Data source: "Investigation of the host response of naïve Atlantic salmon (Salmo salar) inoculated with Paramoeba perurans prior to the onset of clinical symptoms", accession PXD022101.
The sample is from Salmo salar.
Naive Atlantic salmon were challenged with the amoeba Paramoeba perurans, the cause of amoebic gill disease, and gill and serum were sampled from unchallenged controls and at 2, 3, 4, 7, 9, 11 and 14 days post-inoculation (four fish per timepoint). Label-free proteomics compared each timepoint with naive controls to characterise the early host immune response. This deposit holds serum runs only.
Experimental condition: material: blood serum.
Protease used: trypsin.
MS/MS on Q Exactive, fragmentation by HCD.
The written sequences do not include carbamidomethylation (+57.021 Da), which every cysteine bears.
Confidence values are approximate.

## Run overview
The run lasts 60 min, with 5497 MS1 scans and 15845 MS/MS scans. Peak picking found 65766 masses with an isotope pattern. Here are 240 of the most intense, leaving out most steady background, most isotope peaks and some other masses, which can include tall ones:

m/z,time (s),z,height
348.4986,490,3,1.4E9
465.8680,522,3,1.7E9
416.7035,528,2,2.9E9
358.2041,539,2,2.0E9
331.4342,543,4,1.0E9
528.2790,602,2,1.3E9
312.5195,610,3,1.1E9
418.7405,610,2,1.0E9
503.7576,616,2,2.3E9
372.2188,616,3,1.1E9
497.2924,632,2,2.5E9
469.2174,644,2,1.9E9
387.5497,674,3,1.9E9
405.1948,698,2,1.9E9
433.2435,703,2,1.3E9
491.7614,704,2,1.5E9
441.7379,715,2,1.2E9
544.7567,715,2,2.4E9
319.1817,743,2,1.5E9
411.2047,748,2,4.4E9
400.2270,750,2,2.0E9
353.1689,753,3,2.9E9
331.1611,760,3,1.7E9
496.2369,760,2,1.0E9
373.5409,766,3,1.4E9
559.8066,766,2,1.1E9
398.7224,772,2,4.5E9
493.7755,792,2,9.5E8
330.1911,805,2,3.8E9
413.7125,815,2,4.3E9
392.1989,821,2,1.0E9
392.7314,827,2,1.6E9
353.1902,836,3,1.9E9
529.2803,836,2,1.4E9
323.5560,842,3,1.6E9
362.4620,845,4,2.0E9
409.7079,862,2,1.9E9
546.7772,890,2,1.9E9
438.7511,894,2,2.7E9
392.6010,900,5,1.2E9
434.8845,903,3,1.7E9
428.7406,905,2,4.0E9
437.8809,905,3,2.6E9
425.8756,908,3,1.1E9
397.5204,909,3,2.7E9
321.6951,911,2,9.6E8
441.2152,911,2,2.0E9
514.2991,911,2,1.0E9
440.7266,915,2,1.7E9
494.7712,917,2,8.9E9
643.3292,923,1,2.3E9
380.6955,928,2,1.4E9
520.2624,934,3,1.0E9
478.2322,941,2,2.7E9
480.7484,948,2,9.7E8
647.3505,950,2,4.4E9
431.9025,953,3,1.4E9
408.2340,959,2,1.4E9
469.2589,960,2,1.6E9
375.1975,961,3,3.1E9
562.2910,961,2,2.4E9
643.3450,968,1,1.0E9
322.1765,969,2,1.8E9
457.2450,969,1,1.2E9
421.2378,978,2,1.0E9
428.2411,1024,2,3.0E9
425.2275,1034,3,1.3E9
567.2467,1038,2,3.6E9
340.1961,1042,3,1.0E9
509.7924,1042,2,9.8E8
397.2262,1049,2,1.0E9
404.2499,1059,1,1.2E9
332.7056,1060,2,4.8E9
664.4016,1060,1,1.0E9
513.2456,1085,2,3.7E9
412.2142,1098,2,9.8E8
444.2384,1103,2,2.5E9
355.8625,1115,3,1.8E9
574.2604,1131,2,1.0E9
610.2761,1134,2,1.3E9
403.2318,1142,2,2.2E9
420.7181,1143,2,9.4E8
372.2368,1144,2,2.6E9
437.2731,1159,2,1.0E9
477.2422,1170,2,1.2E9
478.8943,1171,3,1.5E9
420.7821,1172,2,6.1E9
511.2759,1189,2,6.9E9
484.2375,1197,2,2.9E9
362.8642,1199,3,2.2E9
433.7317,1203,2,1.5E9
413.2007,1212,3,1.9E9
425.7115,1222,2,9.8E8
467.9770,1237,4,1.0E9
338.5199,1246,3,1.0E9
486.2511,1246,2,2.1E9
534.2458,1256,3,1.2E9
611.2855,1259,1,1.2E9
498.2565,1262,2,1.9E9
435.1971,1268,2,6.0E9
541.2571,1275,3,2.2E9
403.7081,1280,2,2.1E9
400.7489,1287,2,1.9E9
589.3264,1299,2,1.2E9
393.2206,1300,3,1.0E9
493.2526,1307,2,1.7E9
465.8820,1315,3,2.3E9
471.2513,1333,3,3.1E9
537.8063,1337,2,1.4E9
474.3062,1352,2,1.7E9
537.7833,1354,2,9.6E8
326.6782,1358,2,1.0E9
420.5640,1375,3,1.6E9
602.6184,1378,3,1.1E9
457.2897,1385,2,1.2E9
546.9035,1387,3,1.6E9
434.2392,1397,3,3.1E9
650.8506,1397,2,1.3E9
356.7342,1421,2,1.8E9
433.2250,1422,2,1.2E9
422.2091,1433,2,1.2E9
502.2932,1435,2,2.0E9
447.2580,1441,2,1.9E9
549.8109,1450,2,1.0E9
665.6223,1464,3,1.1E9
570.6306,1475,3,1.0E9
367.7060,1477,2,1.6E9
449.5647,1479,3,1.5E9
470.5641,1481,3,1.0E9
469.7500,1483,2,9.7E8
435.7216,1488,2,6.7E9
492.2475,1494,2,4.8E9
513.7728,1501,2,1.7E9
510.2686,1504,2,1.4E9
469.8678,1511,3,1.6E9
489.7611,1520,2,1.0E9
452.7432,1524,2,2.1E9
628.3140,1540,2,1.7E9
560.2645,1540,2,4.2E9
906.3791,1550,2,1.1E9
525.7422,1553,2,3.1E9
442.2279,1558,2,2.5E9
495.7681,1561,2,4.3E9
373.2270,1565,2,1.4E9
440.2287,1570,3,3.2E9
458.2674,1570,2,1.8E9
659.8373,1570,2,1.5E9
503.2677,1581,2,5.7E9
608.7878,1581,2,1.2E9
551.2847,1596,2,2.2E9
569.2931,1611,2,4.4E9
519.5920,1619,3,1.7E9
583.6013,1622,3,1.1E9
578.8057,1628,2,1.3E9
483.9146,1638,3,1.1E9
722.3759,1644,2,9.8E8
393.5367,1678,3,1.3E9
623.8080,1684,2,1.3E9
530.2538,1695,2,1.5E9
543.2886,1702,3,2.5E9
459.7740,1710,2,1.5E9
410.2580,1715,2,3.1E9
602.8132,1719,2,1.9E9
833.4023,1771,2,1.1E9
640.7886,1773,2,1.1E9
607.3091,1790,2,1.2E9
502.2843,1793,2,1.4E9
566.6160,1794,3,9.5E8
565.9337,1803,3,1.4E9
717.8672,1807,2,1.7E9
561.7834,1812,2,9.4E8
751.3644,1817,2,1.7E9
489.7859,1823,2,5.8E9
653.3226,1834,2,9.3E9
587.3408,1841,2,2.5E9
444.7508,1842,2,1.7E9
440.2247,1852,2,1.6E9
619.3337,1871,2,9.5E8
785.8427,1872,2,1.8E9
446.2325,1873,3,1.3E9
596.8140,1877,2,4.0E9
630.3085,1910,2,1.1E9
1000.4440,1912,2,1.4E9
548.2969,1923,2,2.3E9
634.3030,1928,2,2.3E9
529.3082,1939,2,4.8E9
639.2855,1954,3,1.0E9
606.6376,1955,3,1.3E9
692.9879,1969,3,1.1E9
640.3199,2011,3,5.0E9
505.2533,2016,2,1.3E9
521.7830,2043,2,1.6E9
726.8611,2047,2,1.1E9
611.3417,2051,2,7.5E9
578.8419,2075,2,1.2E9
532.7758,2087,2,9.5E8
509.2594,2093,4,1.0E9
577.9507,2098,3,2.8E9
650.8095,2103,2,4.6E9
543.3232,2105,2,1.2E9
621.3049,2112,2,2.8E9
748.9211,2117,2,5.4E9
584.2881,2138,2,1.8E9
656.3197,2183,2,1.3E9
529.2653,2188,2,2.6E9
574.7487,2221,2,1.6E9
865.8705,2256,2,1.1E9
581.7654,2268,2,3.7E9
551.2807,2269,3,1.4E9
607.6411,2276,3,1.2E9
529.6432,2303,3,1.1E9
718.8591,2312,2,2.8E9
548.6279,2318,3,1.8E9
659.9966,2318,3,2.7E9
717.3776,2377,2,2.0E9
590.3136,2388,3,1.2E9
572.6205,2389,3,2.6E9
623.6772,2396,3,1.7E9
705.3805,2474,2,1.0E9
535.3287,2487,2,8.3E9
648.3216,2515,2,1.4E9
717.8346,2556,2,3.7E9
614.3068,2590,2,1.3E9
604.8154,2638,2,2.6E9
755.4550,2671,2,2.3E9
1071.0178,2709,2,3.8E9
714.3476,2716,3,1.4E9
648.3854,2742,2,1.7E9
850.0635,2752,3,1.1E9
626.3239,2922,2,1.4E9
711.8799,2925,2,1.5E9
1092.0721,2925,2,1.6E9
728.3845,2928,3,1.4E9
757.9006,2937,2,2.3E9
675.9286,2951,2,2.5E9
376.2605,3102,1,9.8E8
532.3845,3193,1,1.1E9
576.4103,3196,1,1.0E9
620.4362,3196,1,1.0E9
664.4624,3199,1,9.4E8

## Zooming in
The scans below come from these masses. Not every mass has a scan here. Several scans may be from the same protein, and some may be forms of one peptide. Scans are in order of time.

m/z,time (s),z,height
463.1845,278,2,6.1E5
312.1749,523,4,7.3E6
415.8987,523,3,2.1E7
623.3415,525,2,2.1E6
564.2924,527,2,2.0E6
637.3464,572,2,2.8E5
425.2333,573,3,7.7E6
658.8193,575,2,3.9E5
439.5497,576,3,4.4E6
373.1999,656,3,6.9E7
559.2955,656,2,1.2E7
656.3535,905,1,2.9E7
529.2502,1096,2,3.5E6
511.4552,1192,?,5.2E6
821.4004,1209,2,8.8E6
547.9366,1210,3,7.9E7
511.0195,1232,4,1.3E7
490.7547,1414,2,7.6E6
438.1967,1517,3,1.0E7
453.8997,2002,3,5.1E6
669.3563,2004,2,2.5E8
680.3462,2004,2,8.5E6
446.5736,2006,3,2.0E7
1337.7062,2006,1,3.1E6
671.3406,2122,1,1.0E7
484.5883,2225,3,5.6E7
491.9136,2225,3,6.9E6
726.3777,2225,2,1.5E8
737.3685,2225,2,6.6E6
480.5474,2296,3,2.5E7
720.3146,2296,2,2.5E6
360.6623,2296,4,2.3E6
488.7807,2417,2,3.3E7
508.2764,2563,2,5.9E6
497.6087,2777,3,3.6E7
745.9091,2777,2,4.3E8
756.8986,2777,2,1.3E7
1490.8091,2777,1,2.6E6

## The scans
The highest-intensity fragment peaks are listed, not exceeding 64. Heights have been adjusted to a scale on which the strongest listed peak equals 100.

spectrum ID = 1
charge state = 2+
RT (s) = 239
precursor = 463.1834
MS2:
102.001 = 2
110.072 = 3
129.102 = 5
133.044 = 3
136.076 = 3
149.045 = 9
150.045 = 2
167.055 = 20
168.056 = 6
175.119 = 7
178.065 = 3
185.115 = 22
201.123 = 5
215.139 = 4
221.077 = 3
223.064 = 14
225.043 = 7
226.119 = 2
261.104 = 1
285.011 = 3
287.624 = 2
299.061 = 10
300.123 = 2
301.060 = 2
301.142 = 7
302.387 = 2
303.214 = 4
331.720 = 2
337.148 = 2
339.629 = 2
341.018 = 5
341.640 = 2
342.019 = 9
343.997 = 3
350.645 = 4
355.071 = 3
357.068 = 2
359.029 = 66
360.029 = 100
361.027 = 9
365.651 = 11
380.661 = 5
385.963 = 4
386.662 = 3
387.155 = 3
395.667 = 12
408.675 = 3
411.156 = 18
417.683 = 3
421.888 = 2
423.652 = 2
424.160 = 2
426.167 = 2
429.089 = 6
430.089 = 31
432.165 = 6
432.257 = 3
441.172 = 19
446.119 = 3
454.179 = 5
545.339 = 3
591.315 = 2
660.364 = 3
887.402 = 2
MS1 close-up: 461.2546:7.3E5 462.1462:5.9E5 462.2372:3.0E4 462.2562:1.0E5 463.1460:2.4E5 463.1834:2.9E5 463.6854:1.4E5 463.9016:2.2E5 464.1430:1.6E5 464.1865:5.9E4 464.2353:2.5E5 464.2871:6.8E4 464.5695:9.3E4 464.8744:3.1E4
Peptide call: no peptide assigned

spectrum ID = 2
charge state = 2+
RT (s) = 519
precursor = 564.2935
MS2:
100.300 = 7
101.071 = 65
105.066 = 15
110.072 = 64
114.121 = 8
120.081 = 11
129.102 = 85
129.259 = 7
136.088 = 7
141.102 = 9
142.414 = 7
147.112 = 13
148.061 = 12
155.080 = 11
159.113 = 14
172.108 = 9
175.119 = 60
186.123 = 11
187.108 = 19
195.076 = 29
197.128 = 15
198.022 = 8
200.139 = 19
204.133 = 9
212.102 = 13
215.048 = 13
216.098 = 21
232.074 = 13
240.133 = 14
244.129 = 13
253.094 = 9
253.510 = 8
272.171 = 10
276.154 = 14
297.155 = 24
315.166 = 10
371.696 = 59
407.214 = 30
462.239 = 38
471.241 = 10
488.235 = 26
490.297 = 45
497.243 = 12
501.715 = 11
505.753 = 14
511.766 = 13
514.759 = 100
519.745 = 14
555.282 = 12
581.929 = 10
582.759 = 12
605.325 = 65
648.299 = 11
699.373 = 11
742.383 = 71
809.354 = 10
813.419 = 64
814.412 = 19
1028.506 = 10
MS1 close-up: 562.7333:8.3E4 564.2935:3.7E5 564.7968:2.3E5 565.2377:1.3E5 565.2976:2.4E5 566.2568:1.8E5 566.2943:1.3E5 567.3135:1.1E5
Peptide call: VSQAHDTTIR [0.99]
Protein: Apolipoprotein Eb (apoeb, A0A1S3N6Y0)
Identified fragments: 101.071 is imm. Q, 110.072 is imm. H, 159.113 is a2, 175.119 is y1, 187.108 is b2, 216.098 is int SQ, 253.094 is int HD, 297.155 is b3-H2O, 315.166 is b3, 371.696 is y6²⁺, 407.214 is y7²⁺, 462.239 is y8-H2O²⁺, 471.241 is y8²⁺, 490.297 is y4, 505.753 is y9-H2O²⁺, 514.759 is y9²⁺, 555.282 is prec-H2O²⁺, 605.325 is y5, 742.383 is y6, 813.419 is y7, 1028.506 is y9

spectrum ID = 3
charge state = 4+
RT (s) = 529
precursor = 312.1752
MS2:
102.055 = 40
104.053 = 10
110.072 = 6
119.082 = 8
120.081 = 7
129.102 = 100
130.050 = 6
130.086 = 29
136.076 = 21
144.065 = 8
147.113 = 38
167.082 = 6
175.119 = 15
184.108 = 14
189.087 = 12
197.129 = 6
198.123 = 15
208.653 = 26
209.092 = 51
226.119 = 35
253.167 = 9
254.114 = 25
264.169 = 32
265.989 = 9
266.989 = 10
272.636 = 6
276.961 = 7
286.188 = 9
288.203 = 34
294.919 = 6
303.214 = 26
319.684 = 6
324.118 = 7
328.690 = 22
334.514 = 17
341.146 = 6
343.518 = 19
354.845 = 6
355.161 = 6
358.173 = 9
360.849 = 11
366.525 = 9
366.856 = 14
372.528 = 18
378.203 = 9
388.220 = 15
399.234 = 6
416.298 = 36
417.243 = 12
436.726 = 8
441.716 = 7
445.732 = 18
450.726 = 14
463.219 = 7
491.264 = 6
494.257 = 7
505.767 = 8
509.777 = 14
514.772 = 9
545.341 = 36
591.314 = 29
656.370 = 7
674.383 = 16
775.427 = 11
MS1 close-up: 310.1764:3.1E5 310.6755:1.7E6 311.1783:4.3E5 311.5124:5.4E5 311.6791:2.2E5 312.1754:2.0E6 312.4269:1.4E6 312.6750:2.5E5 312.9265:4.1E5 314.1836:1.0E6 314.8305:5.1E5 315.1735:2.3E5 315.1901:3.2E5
Peptide call: LNKDTEEIRK [0.99]
Protein: a variant or close relative of Apolipoprotein Eb (apoeb, A0A1S3N6Y0)
Identified fragments: 102.055 is imm. E, 129.102 is y1-H2O, 130.086 is y1-NH3, 147.113 is y1, 208.653 is y3²⁺, 264.169 is y4-H2O²⁺, 286.188 is y2-NH3, 303.214 is y2, 328.690 is y5-H2O²⁺, 358.173 is int NKD, 378.203 is y9³⁺, 388.220 is y6²⁺, 399.234 is int EIR, 416.298 is y3, 436.726 is y7-H2O²⁺, 445.732 is y7²⁺, 509.777 is y8²⁺, 545.341 is y4, 656.370 is y5-H2O, 674.383 is y5, 775.427 is y6

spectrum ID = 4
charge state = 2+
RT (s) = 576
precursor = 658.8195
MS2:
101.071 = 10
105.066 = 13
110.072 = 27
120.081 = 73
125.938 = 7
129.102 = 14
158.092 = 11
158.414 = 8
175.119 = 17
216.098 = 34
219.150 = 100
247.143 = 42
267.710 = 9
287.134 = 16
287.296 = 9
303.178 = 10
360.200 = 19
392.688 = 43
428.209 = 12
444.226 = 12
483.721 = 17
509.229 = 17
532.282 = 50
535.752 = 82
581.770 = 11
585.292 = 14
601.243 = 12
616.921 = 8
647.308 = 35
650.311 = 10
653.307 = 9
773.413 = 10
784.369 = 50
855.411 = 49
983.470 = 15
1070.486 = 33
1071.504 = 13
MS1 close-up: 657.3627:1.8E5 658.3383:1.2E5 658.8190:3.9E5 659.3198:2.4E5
Peptide call: FVSQAHDTAGQR [0.99]
Protein: a variant or close relative of Apolipoprotein Eb (apoeb, A0A1S3N6Y0)
Identified fragments: 101.071 is imm. Q, 110.072 is imm. H, 120.081 is imm. F, 158.092 is y1-NH3, 175.119 is y1, 216.098 is int SQ, 219.150 is a2, 247.143 is b2, 287.134 is int SQA, 303.178 is y2, 360.200 is y3, 392.688 is y7²⁺, 428.209 is y8²⁺, 444.226 is b4-H2O, 483.721 is y9-NH3²⁺, 532.282 is y5, 535.752 is y10²⁺, 585.292 is y11²⁺, 647.308 is y6, 650.311 is prec-NH3²⁺, 653.307 is b6-NH3, 784.369 is y7, 855.411 is y8, 983.470 is y9, 1070.486 is y10

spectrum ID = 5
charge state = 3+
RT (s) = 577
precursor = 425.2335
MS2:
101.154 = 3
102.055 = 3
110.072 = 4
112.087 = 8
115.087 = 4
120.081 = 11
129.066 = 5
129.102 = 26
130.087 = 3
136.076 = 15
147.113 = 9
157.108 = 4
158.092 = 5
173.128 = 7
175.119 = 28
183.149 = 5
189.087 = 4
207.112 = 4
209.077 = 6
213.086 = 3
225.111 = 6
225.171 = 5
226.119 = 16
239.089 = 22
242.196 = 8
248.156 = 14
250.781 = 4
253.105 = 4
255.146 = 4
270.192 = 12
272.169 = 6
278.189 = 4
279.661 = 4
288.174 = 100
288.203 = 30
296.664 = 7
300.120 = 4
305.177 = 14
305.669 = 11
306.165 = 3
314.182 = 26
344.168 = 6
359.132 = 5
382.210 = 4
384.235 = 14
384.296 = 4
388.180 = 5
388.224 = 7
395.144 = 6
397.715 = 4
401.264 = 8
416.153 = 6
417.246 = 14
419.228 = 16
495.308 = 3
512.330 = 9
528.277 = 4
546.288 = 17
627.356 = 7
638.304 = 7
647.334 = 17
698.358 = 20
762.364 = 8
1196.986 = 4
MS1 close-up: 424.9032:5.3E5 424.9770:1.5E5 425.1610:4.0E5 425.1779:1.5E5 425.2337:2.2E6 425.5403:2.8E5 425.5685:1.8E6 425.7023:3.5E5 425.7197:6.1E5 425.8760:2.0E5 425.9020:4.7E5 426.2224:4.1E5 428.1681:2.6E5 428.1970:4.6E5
Peptide call: RLNKDTEEIR [0.99]
Protein: Apolipoprotein Eb (apoeb, A0A1S3N6Y0)
Identified fragments: 102.055 is imm. E, 112.087 is imm. R-NH3, 157.108 is y1-H2O, 158.092 is y1-NH3, 175.119 is y1, 242.196 is a2, 248.156 is b4-NH3²⁺, 270.192 is b2, 288.203 is y2, 305.177 is b5-H2O²⁺, 305.669 is b5-NH3²⁺, 314.182 is b5²⁺, 384.235 is b3, 417.246 is y3, 419.228 is prec-H2O³⁺, 495.308 is b4-NH3, 512.330 is b4, 528.277 is y4-H2O, 546.288 is y4, 627.356 is b5, 647.334 is y5, 762.364 is y6

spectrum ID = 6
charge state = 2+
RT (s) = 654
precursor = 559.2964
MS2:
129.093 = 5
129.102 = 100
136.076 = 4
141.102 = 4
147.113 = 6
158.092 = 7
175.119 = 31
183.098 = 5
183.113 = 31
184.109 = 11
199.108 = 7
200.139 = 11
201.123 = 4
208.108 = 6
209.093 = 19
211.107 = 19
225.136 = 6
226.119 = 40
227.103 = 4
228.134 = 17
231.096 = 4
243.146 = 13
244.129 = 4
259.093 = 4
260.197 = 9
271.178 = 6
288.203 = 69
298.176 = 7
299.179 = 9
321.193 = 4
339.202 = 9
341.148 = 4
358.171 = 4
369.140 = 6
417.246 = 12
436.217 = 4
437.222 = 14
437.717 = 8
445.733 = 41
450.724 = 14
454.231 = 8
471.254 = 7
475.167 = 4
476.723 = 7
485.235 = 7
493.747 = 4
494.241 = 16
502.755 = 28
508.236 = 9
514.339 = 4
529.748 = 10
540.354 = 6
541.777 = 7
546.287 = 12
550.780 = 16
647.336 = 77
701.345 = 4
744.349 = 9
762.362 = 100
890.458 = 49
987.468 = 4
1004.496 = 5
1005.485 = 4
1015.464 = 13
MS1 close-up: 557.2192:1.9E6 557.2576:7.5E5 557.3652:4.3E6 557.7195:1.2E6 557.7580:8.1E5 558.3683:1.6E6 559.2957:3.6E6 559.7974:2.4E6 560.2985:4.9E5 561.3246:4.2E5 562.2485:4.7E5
Compared with scan 3, the neutral mass is about 128.09 Da lighter. Shifted by that mass: scan 3's y2 to 175.119 (y1 here), y3 to 288.203 (y2 here), y4 to 417.246 (y3 here), y5 to 546.287 (y4 here), y6 to 647.336 (y5 here).
Peptide call: LNKDTEEIR [0.99]
Protein: Apolipoprotein Eb (apoeb, A0A1S3N6Y0)
Identified fragments: 158.092 is y1-NH3, 175.119 is y1, 200.139 is a2, 211.107 is b2-NH3, 228.134 is b2, 231.096 is int TE, 243.146 is int NK, 244.129 is int KD, 259.093 is int EE, 271.178 is y2-NH3, 288.203 is y2, 339.202 is b3-NH3, 358.171 is int NKD, 417.246 is y3, 437.222 is y7-NH3²⁺, 445.733 is y7²⁺, 454.231 is b4-NH3, 471.254 is b4, 475.167 is int DTEE, 493.747 is y8-H2O²⁺, 494.241 is y8-NH3²⁺, 502.755 is y8²⁺, 546.287 is y4, 550.780 is prec-NH3²⁺, 647.336 is y5, 701.345 is b6, 744.349 is y6-H2O, 762.362 is y6, 890.458 is y7, 987.468 is y8-NH3, 1004.496 is y8

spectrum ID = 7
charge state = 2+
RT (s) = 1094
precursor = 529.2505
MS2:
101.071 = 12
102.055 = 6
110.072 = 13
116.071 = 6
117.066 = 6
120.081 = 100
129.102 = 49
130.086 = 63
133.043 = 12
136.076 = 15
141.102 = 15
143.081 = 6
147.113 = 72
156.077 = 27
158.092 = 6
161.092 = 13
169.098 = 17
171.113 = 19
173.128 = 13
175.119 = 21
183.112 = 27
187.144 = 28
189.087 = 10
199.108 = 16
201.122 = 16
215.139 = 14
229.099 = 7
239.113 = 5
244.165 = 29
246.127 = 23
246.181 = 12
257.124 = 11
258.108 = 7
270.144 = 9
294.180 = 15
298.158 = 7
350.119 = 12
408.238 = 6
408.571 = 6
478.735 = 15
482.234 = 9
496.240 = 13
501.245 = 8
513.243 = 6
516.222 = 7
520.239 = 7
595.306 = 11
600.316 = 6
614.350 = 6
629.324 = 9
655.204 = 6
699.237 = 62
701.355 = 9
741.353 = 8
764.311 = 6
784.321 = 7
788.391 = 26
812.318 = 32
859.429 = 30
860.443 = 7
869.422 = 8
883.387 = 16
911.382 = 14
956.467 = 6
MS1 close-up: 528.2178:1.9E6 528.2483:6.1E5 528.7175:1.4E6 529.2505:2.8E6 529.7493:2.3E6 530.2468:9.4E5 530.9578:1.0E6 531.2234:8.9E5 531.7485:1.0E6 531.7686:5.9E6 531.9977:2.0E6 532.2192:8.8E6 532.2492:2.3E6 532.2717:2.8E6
Peptide call: TSQNMDLVK plus a sodium ion in place of a proton (+21.982 Da), site not determined [0.90]
Protein: Apolipoprotein Eb (apoeb, A0A1S3N6Y0)
Identified fragments: 101.071 is imm. Q, 129.102 is y1-H2O, 130.086 is y1-NH3, 147.113 is y1, 161.092 is a2, 189.087 is b2, 246.181 is y2, 478.735 is y8²⁺, 520.239 is prec-H2O²⁺, 699.237 is b6, 741.353 is y6, 784.321 is a7, 812.318 is b7, 869.422 is y7, 911.382 is b8, 956.467 is y8

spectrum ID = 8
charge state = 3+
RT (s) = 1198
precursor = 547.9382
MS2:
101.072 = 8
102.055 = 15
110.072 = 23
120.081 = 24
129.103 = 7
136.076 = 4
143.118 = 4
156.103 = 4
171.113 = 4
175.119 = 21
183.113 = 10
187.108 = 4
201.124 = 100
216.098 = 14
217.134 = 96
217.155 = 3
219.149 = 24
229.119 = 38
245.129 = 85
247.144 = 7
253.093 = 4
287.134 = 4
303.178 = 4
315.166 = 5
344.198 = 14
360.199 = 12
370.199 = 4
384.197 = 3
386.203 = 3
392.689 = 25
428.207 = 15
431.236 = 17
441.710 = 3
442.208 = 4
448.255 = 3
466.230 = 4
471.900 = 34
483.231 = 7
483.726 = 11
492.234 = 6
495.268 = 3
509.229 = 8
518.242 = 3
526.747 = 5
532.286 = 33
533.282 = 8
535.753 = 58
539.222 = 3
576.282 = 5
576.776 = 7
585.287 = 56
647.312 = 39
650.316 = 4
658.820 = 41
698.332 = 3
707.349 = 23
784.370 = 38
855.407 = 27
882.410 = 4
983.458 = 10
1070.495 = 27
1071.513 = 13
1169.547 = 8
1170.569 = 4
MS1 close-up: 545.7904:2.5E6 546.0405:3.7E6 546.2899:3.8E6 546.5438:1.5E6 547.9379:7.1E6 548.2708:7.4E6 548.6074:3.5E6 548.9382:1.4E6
Against scan 4, the neutral mass is about 325.17 Da heavier. The peaks in common include scan 4's y7, y7²⁺, y8, y8²⁺, y9, y10, y10²⁺ and y11²⁺.
Peptide call: VEPFVSQAHDTAGQR [0.99]
Protein: a variant or close relative of Apolipoprotein Eb (apoeb, A0A1S3N6Y0)
Identified fragments: 101.072 is imm. Q, 102.055 is imm. E, 110.072 is imm. H, 120.081 is imm. F, 175.119 is y1, 187.108 is int VS, 201.124 is a2, 216.098 is int SQ, 217.134 is int PF-CO, 219.149 is int FV-CO, 229.119 is b2, 245.129 is int PF, 247.144 is int FV, 253.093 is int HD, 287.134 is int SQA, 303.178 is y2, 315.166 is int VSQ, 344.198 is int PFV, 360.199 is y3, 386.203 is int VSQA, 392.689 is y7²⁺, 428.207 is y8²⁺, 431.236 is y4, 471.900 is y13³⁺, 483.231 is y9-H2O²⁺, 483.726 is y9-NH3²⁺, 492.234 is y9²⁺, 526.747 is y10-H2O²⁺, 532.286 is y5, 535.753 is y10²⁺, 576.282 is y11-H2O²⁺, 576.776 is y11-NH3²⁺, 585.287 is y11²⁺, 647.312 is y6, 658.820 is y12²⁺, 707.349 is y13²⁺, 784.370 is y7, 855.407 is y8, 983.458 is y9, 1070.495 is y10

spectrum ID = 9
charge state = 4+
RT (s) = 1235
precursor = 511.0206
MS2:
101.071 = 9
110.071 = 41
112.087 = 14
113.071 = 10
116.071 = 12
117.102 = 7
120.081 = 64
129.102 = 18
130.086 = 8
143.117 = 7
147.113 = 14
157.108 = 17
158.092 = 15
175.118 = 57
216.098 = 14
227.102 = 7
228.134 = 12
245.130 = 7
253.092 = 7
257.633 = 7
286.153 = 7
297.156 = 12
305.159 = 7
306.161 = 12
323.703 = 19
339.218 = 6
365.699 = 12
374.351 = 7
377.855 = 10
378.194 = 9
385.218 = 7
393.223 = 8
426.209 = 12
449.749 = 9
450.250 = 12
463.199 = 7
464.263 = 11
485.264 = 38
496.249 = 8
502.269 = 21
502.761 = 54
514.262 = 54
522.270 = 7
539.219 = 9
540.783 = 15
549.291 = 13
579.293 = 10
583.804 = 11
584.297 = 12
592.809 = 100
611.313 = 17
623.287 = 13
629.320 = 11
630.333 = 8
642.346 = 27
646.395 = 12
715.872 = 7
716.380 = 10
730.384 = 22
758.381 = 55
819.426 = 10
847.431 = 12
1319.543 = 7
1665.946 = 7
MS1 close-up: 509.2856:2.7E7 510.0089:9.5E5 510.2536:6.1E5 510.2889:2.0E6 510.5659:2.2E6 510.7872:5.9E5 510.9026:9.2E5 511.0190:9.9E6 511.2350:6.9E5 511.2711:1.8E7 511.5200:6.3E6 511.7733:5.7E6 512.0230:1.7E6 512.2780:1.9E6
Peptide call: ERVEPFVSQAHDTTIRR [0.99]
Protein: Apolipoprotein Eb (apoeb, A0A1S3N6Y0)
Identified fragments: 101.071 is imm. Q, 110.071 is imm. H, 112.087 is imm. R-NH3, 120.081 is imm. F, 157.108 is y1-H2O, 158.092 is y1-NH3, 175.118 is y1, 216.098 is int SQ, 227.102 is int EP, 245.130 is int PF, 253.092 is int HD, 257.633 is b4²⁺, 286.153 is b2, 297.156 is b5-H2O²⁺, 306.161 is b5²⁺, 323.703 is y5²⁺, 385.218 is b3, 449.749 is y7²⁺, 485.264 is y8²⁺, 496.249 is b4-H2O, 514.262 is b4, 540.783 is y9-NH3²⁺, 549.291 is y9²⁺, 583.804 is y10-H2O²⁺, 584.297 is y10-NH3²⁺, 592.809 is y10²⁺, 611.313 is b5, 642.346 is y11²⁺, 646.395 is y5, 715.872 is y12²⁺, 716.380 is y12²⁺ 13C, 730.384 is a6, 758.381 is b6

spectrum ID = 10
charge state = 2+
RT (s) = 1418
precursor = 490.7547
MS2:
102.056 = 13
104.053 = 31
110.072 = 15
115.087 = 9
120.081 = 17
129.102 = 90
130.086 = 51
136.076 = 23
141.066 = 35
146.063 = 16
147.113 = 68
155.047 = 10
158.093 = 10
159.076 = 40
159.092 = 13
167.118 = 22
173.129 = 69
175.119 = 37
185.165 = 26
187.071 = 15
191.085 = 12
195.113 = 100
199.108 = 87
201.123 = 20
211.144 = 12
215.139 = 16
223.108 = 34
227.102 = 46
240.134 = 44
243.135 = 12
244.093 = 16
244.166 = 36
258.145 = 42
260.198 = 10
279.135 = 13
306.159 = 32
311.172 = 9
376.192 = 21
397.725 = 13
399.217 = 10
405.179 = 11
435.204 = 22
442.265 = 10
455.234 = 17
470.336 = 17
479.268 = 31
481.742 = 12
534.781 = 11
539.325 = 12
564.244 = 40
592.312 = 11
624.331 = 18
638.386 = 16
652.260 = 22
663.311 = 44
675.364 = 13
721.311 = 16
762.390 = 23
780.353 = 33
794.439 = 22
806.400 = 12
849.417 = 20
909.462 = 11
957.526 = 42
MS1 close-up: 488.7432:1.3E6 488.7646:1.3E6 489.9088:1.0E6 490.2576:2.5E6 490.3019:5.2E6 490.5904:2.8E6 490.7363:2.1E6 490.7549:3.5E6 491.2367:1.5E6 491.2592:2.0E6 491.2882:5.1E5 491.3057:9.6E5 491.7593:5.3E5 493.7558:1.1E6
Peptide call: ADGLVENLK, carrying a sodium ion in place of a proton (+21.982 Da) at an undetermined site [0.90]
Protein: Apolipoprotein Eb (apoeb, A0A1S3N6Y0)
Identified fragments: 129.102 is y1-H2O, 130.086 is y1-NH3, 147.113 is y1, 159.076 is a2, 187.071 is b2, 244.093 is b3, 260.198 is y2, 397.725 is y7²⁺, 455.234 is y8²⁺, 481.742 is prec-H2O²⁺, 624.331 is y5, 721.311 is b7, 794.439 is y7, 909.462 is y8

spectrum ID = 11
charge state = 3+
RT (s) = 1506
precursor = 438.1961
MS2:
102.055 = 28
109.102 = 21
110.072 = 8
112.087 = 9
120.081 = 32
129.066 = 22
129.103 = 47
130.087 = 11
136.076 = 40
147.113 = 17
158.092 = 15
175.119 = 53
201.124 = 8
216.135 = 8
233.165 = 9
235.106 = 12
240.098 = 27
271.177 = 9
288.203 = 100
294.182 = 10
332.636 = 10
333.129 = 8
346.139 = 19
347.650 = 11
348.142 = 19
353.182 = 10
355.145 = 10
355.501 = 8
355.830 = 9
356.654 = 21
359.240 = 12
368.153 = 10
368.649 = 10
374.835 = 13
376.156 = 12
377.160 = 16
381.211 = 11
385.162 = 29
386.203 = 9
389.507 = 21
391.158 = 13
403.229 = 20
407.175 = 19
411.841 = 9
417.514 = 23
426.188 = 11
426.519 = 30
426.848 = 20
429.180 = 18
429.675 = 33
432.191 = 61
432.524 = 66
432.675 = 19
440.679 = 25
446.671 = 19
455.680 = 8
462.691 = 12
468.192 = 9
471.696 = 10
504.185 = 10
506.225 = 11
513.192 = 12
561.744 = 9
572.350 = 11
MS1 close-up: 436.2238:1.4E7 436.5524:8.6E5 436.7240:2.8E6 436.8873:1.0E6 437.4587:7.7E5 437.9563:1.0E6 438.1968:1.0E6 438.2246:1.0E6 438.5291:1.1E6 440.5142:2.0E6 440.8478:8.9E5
Peptide call: EQLEATAEDLR + a potassium ion in place of a proton (+37.956 Da) (site open) [0.90]
Protein: Apolipoprotein Eb (apoeb, A0A1S3N6Y0)
Identified fragments: 102.055 is a1, 112.087 is imm. R-NH3, 158.092 is y1-NH3, 175.119 is y1, 240.098 is b2-H2O, 271.177 is y2-NH3, 288.203 is y2, 353.182 is b3-H2O, 386.203 is y3-NH3, 403.229 is y3, 407.175 is y7²⁺, 432.191 is prec-H2O³⁺, 432.524 is prec-NH3³⁺, 462.691 is y8-H2O²⁺, 471.696 is y8²⁺

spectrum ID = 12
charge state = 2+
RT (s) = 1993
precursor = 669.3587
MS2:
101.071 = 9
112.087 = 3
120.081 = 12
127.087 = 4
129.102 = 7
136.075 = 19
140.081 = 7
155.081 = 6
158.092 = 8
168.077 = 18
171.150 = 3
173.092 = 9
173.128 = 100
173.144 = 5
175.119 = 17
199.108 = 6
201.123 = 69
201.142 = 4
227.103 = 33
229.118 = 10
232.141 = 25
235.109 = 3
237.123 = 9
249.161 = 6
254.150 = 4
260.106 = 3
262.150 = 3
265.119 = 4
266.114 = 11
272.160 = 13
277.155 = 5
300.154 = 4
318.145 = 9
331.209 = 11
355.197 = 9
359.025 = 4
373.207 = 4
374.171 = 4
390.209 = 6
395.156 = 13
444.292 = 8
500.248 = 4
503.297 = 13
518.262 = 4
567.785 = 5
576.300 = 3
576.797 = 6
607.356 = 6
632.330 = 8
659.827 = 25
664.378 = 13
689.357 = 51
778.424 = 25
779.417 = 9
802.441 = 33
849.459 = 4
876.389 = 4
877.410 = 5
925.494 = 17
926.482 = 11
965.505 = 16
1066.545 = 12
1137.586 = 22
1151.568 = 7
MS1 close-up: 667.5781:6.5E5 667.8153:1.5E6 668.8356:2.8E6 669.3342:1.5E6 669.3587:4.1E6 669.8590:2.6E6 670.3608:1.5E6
Peptide call: TVATYLGEIQSR [0.99]
Protein: Apolipoprotein Eb (apoeb, A0A1S3N6Y0)
Identified fragments: 101.071 is imm. Q, 112.087 is imm. R-NH3, 136.075 is imm. Y, 155.081 is int AT-H2O, 158.092 is y1-NH3, 173.092 is int AT, 173.128 is a2, 175.119 is y1, 201.123 is b2, 237.123 is int TY-CO, 249.161 is int YL-CO, 254.150 is b3-H2O, 262.150 is y2, 265.119 is int TY, 272.160 is b3, 277.155 is int YL, 300.154 is int LGE, 355.197 is b4-H2O, 373.207 is b4, 390.209 is y3, 503.297 is y4, 518.262 is b5-H2O, 632.330 is y5, 689.357 is y6, 802.441 is y7, 965.505 is y8, 1066.545 is y9, 1137.586 is y10

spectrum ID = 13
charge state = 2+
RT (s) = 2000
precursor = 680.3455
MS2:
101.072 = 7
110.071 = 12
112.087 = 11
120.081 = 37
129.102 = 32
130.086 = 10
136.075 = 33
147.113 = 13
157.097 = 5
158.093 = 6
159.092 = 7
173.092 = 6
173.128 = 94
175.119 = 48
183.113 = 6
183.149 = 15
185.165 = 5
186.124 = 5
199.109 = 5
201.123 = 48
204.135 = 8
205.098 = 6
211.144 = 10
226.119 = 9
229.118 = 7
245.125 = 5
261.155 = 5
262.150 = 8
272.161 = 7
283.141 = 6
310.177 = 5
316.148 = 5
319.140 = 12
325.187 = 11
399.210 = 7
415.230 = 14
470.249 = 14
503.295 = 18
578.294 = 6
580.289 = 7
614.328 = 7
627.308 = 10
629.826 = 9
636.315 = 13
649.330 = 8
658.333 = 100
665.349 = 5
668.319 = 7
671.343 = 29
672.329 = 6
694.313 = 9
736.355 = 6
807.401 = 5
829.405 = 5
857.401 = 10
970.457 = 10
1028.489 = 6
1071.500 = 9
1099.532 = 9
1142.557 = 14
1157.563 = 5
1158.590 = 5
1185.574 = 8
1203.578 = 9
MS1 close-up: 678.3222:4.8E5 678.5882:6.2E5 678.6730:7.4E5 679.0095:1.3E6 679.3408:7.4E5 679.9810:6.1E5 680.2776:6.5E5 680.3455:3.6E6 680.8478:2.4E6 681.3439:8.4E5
Against scan 12, this peptide measures about 21.97 Da heavier. Recurring here: scan 12's b2, b3, y1, y2 and y4.
Peptide call: TVATYLGEIQSR with a sodium ion in place of a proton (+21.982 Da) (unlocalised) [0.90]
Protein: Apolipoprotein Eb (apoeb, A0A1S3N6Y0)
Identified fragments: 101.072 is imm. Q, 112.087 is imm. R-NH3, 136.075 is imm. Y, 158.093 is y1-NH3, 173.092 is int AT, 173.128 is a2, 175.119 is y1, 183.113 is b2-H2O, 201.123 is b2, 245.125 is y2-NH3, 262.150 is y2, 272.161 is b3, 503.295 is y4, 580.289 is y10²⁺, 629.826 is y11²⁺, 671.343 is prec-H2O²⁺, 694.313 is y6-NH3, 807.401 is y7-NH3, 829.405 is a8, 857.401 is b8, 970.457 is y8-NH3, 1071.500 is y9-NH3, 1185.574 is b11

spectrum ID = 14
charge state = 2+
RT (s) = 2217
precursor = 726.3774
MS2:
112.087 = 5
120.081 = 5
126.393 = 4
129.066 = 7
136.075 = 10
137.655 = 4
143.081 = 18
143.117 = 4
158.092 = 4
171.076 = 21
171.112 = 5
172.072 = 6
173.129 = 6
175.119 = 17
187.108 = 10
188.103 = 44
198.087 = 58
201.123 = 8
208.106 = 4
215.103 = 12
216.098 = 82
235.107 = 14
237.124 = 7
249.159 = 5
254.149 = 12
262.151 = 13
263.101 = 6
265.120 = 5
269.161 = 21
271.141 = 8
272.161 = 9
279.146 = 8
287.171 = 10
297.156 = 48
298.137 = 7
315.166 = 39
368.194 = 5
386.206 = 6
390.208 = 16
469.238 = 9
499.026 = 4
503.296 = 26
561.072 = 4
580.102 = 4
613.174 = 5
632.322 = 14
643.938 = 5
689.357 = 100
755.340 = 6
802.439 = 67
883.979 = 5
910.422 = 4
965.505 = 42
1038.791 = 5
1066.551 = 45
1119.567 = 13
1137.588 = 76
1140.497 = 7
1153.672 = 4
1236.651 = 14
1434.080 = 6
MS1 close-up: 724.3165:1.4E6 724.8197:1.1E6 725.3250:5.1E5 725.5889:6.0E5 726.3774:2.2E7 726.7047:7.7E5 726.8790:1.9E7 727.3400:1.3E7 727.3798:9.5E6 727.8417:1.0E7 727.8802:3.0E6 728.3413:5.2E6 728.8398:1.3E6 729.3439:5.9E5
Against scan 12, this peptide measures about 114.04 Da heavier. The peaks in common include that scan's y2, y3, y4, y6, y7, y8, y9 and y10. Shifted by that mass: that scan's b2 to 315.166 (b3 here), b3 to 386.206 (b4 here).
Peptide call: NTVATYLGEIQSR [0.99]
Protein: Apolipoprotein Eb (apoeb, A0A1S3N6Y0)
Identified fragments: 112.087 is imm. R-NH3, 136.075 is imm. Y, 143.117 is int VA-CO, 158.092 is y1-NH3, 171.112 is int VA, 173.129 is int TV-CO, 175.119 is y1, 188.103 is a2, 198.087 is b2-H2O, 201.123 is int TV, 216.098 is b2, 237.124 is int TY-CO, 254.149 is int TVA-H2O, 262.151 is y2, 265.120 is int TY, 272.161 is int TVA, 287.171 is a3, 297.156 is b3-H2O, 298.137 is b3-NH3, 315.166 is b3, 368.194 is b4-H2O, 386.206 is b4, 390.208 is y3, 469.238 is b5-H2O, 503.296 is y4, 689.357 is y6, 802.439 is y7, 965.505 is y8, 1066.551 is y9, 1137.588 is y10, 1236.651 is y11

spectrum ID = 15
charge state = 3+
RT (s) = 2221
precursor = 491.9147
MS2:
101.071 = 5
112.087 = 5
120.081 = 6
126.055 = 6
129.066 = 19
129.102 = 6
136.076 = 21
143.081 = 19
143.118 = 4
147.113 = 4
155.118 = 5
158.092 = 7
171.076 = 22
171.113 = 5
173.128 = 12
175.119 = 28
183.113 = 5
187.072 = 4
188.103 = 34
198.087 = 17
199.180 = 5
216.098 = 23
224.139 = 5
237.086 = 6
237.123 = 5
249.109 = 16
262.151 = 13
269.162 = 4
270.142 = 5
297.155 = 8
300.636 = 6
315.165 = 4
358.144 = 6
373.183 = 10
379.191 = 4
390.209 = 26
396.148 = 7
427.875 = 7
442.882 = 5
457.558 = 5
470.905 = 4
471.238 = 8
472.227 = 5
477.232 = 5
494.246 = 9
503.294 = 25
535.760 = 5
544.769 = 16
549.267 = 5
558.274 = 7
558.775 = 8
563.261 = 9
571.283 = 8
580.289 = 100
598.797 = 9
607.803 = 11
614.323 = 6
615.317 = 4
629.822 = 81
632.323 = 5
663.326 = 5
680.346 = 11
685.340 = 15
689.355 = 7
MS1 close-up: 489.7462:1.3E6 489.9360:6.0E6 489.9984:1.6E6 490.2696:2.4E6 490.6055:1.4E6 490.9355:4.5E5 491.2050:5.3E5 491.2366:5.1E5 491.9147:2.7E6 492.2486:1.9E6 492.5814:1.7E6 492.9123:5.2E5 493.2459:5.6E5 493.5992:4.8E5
Against scan 14, the neutral mass is about 21.98 Da heavier. Recurring here: scan 14's b2, b3, y1, y2, y3 and y4.
Peptide call: NTVATYLGEIQSR and a sodium ion in place of a proton (+21.982 Da), position not fixed by the fragments [0.90]
Protein: Apolipoprotein Eb (apoeb, A0A1S3N6Y0)
Identified fragments: 101.071 is imm. Q, 112.087 is imm. R-NH3, 136.076 is imm. Y, 143.118 is int VA-CO, 158.092 is y1-NH3, 171.113 is int VA, 175.119 is y1, 188.103 is a2, 198.087 is b2-H2O, 216.098 is b2, 262.151 is y2, 297.155 is b3-H2O, 315.165 is b3, 373.183 is y3-NH3, 390.209 is y3, 494.246 is y8²⁺, 503.294 is y4, 535.760 is y9-H2O²⁺, 544.769 is y9²⁺, 571.283 is y10-H2O²⁺, 580.289 is y10²⁺, 629.822 is y11²⁺, 680.346 is y12²⁺

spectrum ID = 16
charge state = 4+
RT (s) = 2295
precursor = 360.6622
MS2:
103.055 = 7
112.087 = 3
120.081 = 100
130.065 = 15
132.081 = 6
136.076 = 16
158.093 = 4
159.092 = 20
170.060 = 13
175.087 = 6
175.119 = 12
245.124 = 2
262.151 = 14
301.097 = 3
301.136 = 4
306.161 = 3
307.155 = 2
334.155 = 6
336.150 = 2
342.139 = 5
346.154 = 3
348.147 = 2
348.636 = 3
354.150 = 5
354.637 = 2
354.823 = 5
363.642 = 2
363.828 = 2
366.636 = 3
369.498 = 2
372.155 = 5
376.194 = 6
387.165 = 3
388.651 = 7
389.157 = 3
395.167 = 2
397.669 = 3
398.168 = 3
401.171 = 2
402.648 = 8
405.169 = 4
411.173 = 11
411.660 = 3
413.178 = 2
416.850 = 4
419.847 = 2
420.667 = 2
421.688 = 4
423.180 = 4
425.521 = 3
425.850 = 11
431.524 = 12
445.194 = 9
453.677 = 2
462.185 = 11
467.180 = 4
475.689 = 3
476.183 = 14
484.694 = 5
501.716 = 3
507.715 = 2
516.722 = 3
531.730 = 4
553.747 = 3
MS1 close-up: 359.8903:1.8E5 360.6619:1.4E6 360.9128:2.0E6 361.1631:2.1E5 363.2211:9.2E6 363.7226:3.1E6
Peptide call: FWTYVSEINSR + a calcium ion in place of two protons (+37.947 Da) (site open) [0.90]
Protein: Apolipoprotein Eb (apoeb, A0A1S3N6Y0)
Identified fragments: 112.087 is imm. R-NH3, 120.081 is imm. F, 136.076 is imm. Y, 158.093 is y1-NH3, 159.092 is imm. W, 175.119 is y1, 245.124 is y2-NH3, 262.151 is y2, 306.161 is a2, 334.155 is b2, 363.642 is y6-NH3²⁺, 372.155 is y6²⁺, 376.194 is y3, 413.178 is y7-NH3²⁺, 421.688 is y7²⁺, 467.180 is int VSE[+37.9469]I, 553.747 is y9²⁺

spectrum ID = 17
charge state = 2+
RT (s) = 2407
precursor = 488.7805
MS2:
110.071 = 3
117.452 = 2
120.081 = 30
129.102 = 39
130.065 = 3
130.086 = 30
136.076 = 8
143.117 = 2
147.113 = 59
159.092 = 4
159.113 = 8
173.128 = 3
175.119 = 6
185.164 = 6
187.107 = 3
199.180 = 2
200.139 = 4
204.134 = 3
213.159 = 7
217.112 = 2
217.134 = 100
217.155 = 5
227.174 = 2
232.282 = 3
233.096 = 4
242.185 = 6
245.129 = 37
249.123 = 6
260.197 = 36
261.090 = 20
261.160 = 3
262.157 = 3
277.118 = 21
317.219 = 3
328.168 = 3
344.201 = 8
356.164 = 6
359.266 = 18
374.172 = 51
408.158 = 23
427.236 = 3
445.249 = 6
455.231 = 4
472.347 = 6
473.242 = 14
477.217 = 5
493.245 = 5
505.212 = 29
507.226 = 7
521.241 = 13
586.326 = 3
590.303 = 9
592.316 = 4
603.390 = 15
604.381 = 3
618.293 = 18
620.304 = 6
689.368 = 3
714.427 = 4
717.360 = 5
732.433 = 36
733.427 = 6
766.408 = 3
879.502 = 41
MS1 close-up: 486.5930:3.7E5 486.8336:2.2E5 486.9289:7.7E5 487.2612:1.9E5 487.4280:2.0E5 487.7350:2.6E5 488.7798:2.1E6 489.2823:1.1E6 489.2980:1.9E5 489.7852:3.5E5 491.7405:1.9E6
Peptide call: no peptide assigned

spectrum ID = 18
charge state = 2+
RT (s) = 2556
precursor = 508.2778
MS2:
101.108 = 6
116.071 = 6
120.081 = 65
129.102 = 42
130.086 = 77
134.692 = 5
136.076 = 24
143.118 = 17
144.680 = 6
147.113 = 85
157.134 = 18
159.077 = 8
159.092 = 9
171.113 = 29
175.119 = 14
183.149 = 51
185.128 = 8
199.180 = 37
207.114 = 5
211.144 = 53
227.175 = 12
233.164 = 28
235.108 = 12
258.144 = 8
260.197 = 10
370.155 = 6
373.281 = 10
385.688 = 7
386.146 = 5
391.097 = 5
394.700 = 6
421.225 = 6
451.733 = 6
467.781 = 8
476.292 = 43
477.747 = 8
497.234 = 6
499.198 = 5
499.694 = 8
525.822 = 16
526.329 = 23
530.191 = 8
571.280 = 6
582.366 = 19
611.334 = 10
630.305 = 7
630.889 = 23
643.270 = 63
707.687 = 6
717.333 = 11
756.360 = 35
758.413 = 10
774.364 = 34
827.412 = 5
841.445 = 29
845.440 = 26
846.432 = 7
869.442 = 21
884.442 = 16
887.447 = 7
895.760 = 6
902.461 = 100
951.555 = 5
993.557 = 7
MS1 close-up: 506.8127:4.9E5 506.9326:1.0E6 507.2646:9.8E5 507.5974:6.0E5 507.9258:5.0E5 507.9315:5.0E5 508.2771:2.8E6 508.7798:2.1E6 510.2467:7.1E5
Peptide call: LGSFTDLLK + a sodium ion in place of a proton (+21.982 Da) (site open) [0.90]
Protein: Apolipoprotein Eb (apoeb, A0A1S3N6Y0)
Identified fragments: 101.108 is imm. K, 120.081 is imm. F, 129.102 is y1-H2O, 130.086 is y1-NH3, 143.118 is a2, 147.113 is y1, 171.113 is b2, 199.180 is int LL-CO, 207.114 is int SF-CO, 227.175 is int LL, 235.108 is int SF, 258.144 is b3, 260.197 is y2, 373.281 is y3, 451.733 is y8²⁺, 611.334 is y5, 643.270 is b6, 756.360 is b7, 758.413 is y6, 841.445 is a8, 845.440 is y7, 869.442 is b8, 884.442 is y8-H2O, 902.461 is y8

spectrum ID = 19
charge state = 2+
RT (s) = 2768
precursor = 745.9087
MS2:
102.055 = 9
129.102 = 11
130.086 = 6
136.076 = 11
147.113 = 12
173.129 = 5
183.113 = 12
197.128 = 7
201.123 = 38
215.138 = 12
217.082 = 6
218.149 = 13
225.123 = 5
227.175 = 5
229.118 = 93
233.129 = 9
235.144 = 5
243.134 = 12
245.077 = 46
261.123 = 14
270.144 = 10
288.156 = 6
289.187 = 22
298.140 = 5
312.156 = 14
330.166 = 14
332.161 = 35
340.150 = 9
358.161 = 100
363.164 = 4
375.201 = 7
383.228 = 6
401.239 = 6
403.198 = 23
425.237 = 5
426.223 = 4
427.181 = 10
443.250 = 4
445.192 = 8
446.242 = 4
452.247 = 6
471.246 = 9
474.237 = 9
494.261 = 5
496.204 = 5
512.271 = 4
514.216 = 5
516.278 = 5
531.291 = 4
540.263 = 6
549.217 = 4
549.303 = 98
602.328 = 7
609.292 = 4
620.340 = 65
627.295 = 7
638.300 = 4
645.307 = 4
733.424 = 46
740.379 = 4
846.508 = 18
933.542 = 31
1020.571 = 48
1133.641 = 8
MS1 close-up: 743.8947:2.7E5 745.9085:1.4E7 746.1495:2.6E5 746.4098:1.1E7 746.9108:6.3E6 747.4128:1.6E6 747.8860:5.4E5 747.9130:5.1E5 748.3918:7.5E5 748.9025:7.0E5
Peptide call: IDELSSLIAPYAAK [0.99]
Protein: Apolipoprotein Eb (apoeb, A0A1S3N6Y0)
Identified fragments: 102.055 is imm. E, 129.102 is y1-H2O, 130.086 is y1-NH3, 136.076 is imm. Y, 147.113 is y1, 201.123 is a2, 215.138 is int EL-CO, 217.082 is int DE-CO, 218.149 is y2, 225.123 is int EL-H2O, 227.175 is int LI, 229.118 is b2, 233.129 is int PY-CO, 243.134 is int EL, 245.077 is int DE, 261.123 is int PY, 270.144 is int LSS-H2O, 288.156 is int LSS, 289.187 is y3, 330.166 is a3, 332.161 is int APY, 340.150 is b3-H2O, 358.161 is b3, 401.239 is int LSSL, 403.198 is int APYA, 443.250 is a4, 445.192 is int DELS, 452.247 is y4, 471.246 is b4, 540.263 is b5-H2O, 549.303 is y5, 620.340 is y6, 627.295 is b6-H2O, 645.307 is b6, 733.424 is y7, 740.379 is b7-H2O, 846.508 is y8, 933.542 is y9, 1020.571 is y10

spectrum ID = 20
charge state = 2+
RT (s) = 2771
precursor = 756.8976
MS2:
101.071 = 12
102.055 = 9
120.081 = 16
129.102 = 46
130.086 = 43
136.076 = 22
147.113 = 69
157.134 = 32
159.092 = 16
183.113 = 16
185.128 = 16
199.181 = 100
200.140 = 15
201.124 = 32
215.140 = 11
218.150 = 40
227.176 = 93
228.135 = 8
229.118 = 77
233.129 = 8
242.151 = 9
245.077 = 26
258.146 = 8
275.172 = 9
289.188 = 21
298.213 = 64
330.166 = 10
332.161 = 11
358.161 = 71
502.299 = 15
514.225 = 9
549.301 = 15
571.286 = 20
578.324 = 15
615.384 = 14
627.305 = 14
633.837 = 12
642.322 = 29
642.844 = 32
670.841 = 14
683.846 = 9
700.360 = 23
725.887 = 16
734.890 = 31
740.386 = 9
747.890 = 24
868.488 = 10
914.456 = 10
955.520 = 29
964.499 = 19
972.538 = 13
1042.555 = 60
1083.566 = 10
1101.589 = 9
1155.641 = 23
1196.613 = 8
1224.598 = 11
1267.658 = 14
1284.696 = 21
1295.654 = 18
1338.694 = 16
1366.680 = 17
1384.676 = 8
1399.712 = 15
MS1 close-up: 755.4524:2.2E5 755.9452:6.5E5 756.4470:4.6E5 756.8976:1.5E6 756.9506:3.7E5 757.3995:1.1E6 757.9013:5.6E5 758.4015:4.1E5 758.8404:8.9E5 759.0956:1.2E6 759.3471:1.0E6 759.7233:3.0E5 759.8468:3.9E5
Peptide call: unknown

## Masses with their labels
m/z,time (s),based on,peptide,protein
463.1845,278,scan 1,not assigned,-
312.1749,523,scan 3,LNKDTEEIRK,a variant or close relative of apoeb
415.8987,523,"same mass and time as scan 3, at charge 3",LNKDTEEIRK,a variant or close relative of apoeb
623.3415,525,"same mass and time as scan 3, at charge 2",LNKDTEEIRK,a variant or close relative of apoeb
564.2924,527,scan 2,VSQAHDTTIR,apoeb
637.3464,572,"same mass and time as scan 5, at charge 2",RLNKDTEEIR,apoeb
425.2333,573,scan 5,RLNKDTEEIR,apoeb
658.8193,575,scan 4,FVSQAHDTAGQR,a variant or close relative of apoeb
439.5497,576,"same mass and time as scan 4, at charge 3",FVSQAHDTAGQR,a variant or close relative of apoeb
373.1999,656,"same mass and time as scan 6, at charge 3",LNKDTEEIR,apoeb
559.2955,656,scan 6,LNKDTEEIR,apoeb
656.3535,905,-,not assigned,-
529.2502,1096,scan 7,TSQNMDLVK + a sodium ion in place of a proton (+21.982 Da) (site open),apoeb
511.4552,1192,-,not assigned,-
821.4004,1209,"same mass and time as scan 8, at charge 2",VEPFVSQAHDTAGQR,a variant or close relative of apoeb
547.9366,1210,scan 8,VEPFVSQAHDTAGQR,a variant or close relative of apoeb
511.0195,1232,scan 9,ERVEPFVSQAHDTTIRR,apoeb
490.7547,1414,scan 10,"ADGLVENLK plus a sodium ion in place of a proton (+21.982 Da), site not determined",apoeb
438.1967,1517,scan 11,"EQLEATAEDLR, carrying a potassium ion in place of a proton (+37.956 Da) at an undetermined site",apoeb
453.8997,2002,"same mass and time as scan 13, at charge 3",TVATYLGEIQSR with a sodium ion in place of a proton (+21.982 Da); the site is not settled,apoeb
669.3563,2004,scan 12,TVATYLGEIQSR,apoeb
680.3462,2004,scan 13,TVATYLGEIQSR + a sodium ion in place of a proton (+21.982 Da) (site open),apoeb
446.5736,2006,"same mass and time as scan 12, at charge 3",TVATYLGEIQSR,apoeb
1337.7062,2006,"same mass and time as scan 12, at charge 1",TVATYLGEIQSR,apoeb
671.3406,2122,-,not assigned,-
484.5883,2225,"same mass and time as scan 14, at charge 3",NTVATYLGEIQSR,apoeb
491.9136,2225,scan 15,NTVATYLGEIQSR with a sodium ion in place of a proton (+21.982 Da); the site is not settled,apoeb
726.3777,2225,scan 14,NTVATYLGEIQSR,apoeb
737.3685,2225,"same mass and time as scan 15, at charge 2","NTVATYLGEIQSR plus a sodium ion in place of a proton (+21.982 Da), site not determined",apoeb
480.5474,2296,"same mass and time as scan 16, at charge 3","FWTYVSEINSR and a calcium ion in place of two protons (+37.947 Da), position not fixed by the fragments",apoeb
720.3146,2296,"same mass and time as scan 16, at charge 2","FWTYVSEINSR, carrying a calcium ion in place of two protons (+37.947 Da) at an undetermined site",apoeb
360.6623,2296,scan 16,FWTYVSEINSR + a calcium ion in place of two protons (+37.947 Da) (site open),apoeb
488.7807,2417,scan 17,not assigned,-
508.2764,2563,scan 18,LGSFTDLLK + a sodium ion in place of a proton (+21.982 Da) (site open),apoeb
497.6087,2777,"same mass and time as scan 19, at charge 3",IDELSSLIAPYAAK,apoeb
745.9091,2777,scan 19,IDELSSLIAPYAAK,apoeb
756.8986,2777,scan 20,not assigned,-
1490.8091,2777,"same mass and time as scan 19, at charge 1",IDELSSLIAPYAAK,apoeb

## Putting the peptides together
- Scans 2, 3, 4, 5, 6, 7, 8, 9, 10, 11, 12, 13, 14, 15, 16, 18 and 19: 15 peptides of Apolipoprotein Eb (apoeb, A0A1S3N6Y0) or of its close relatives.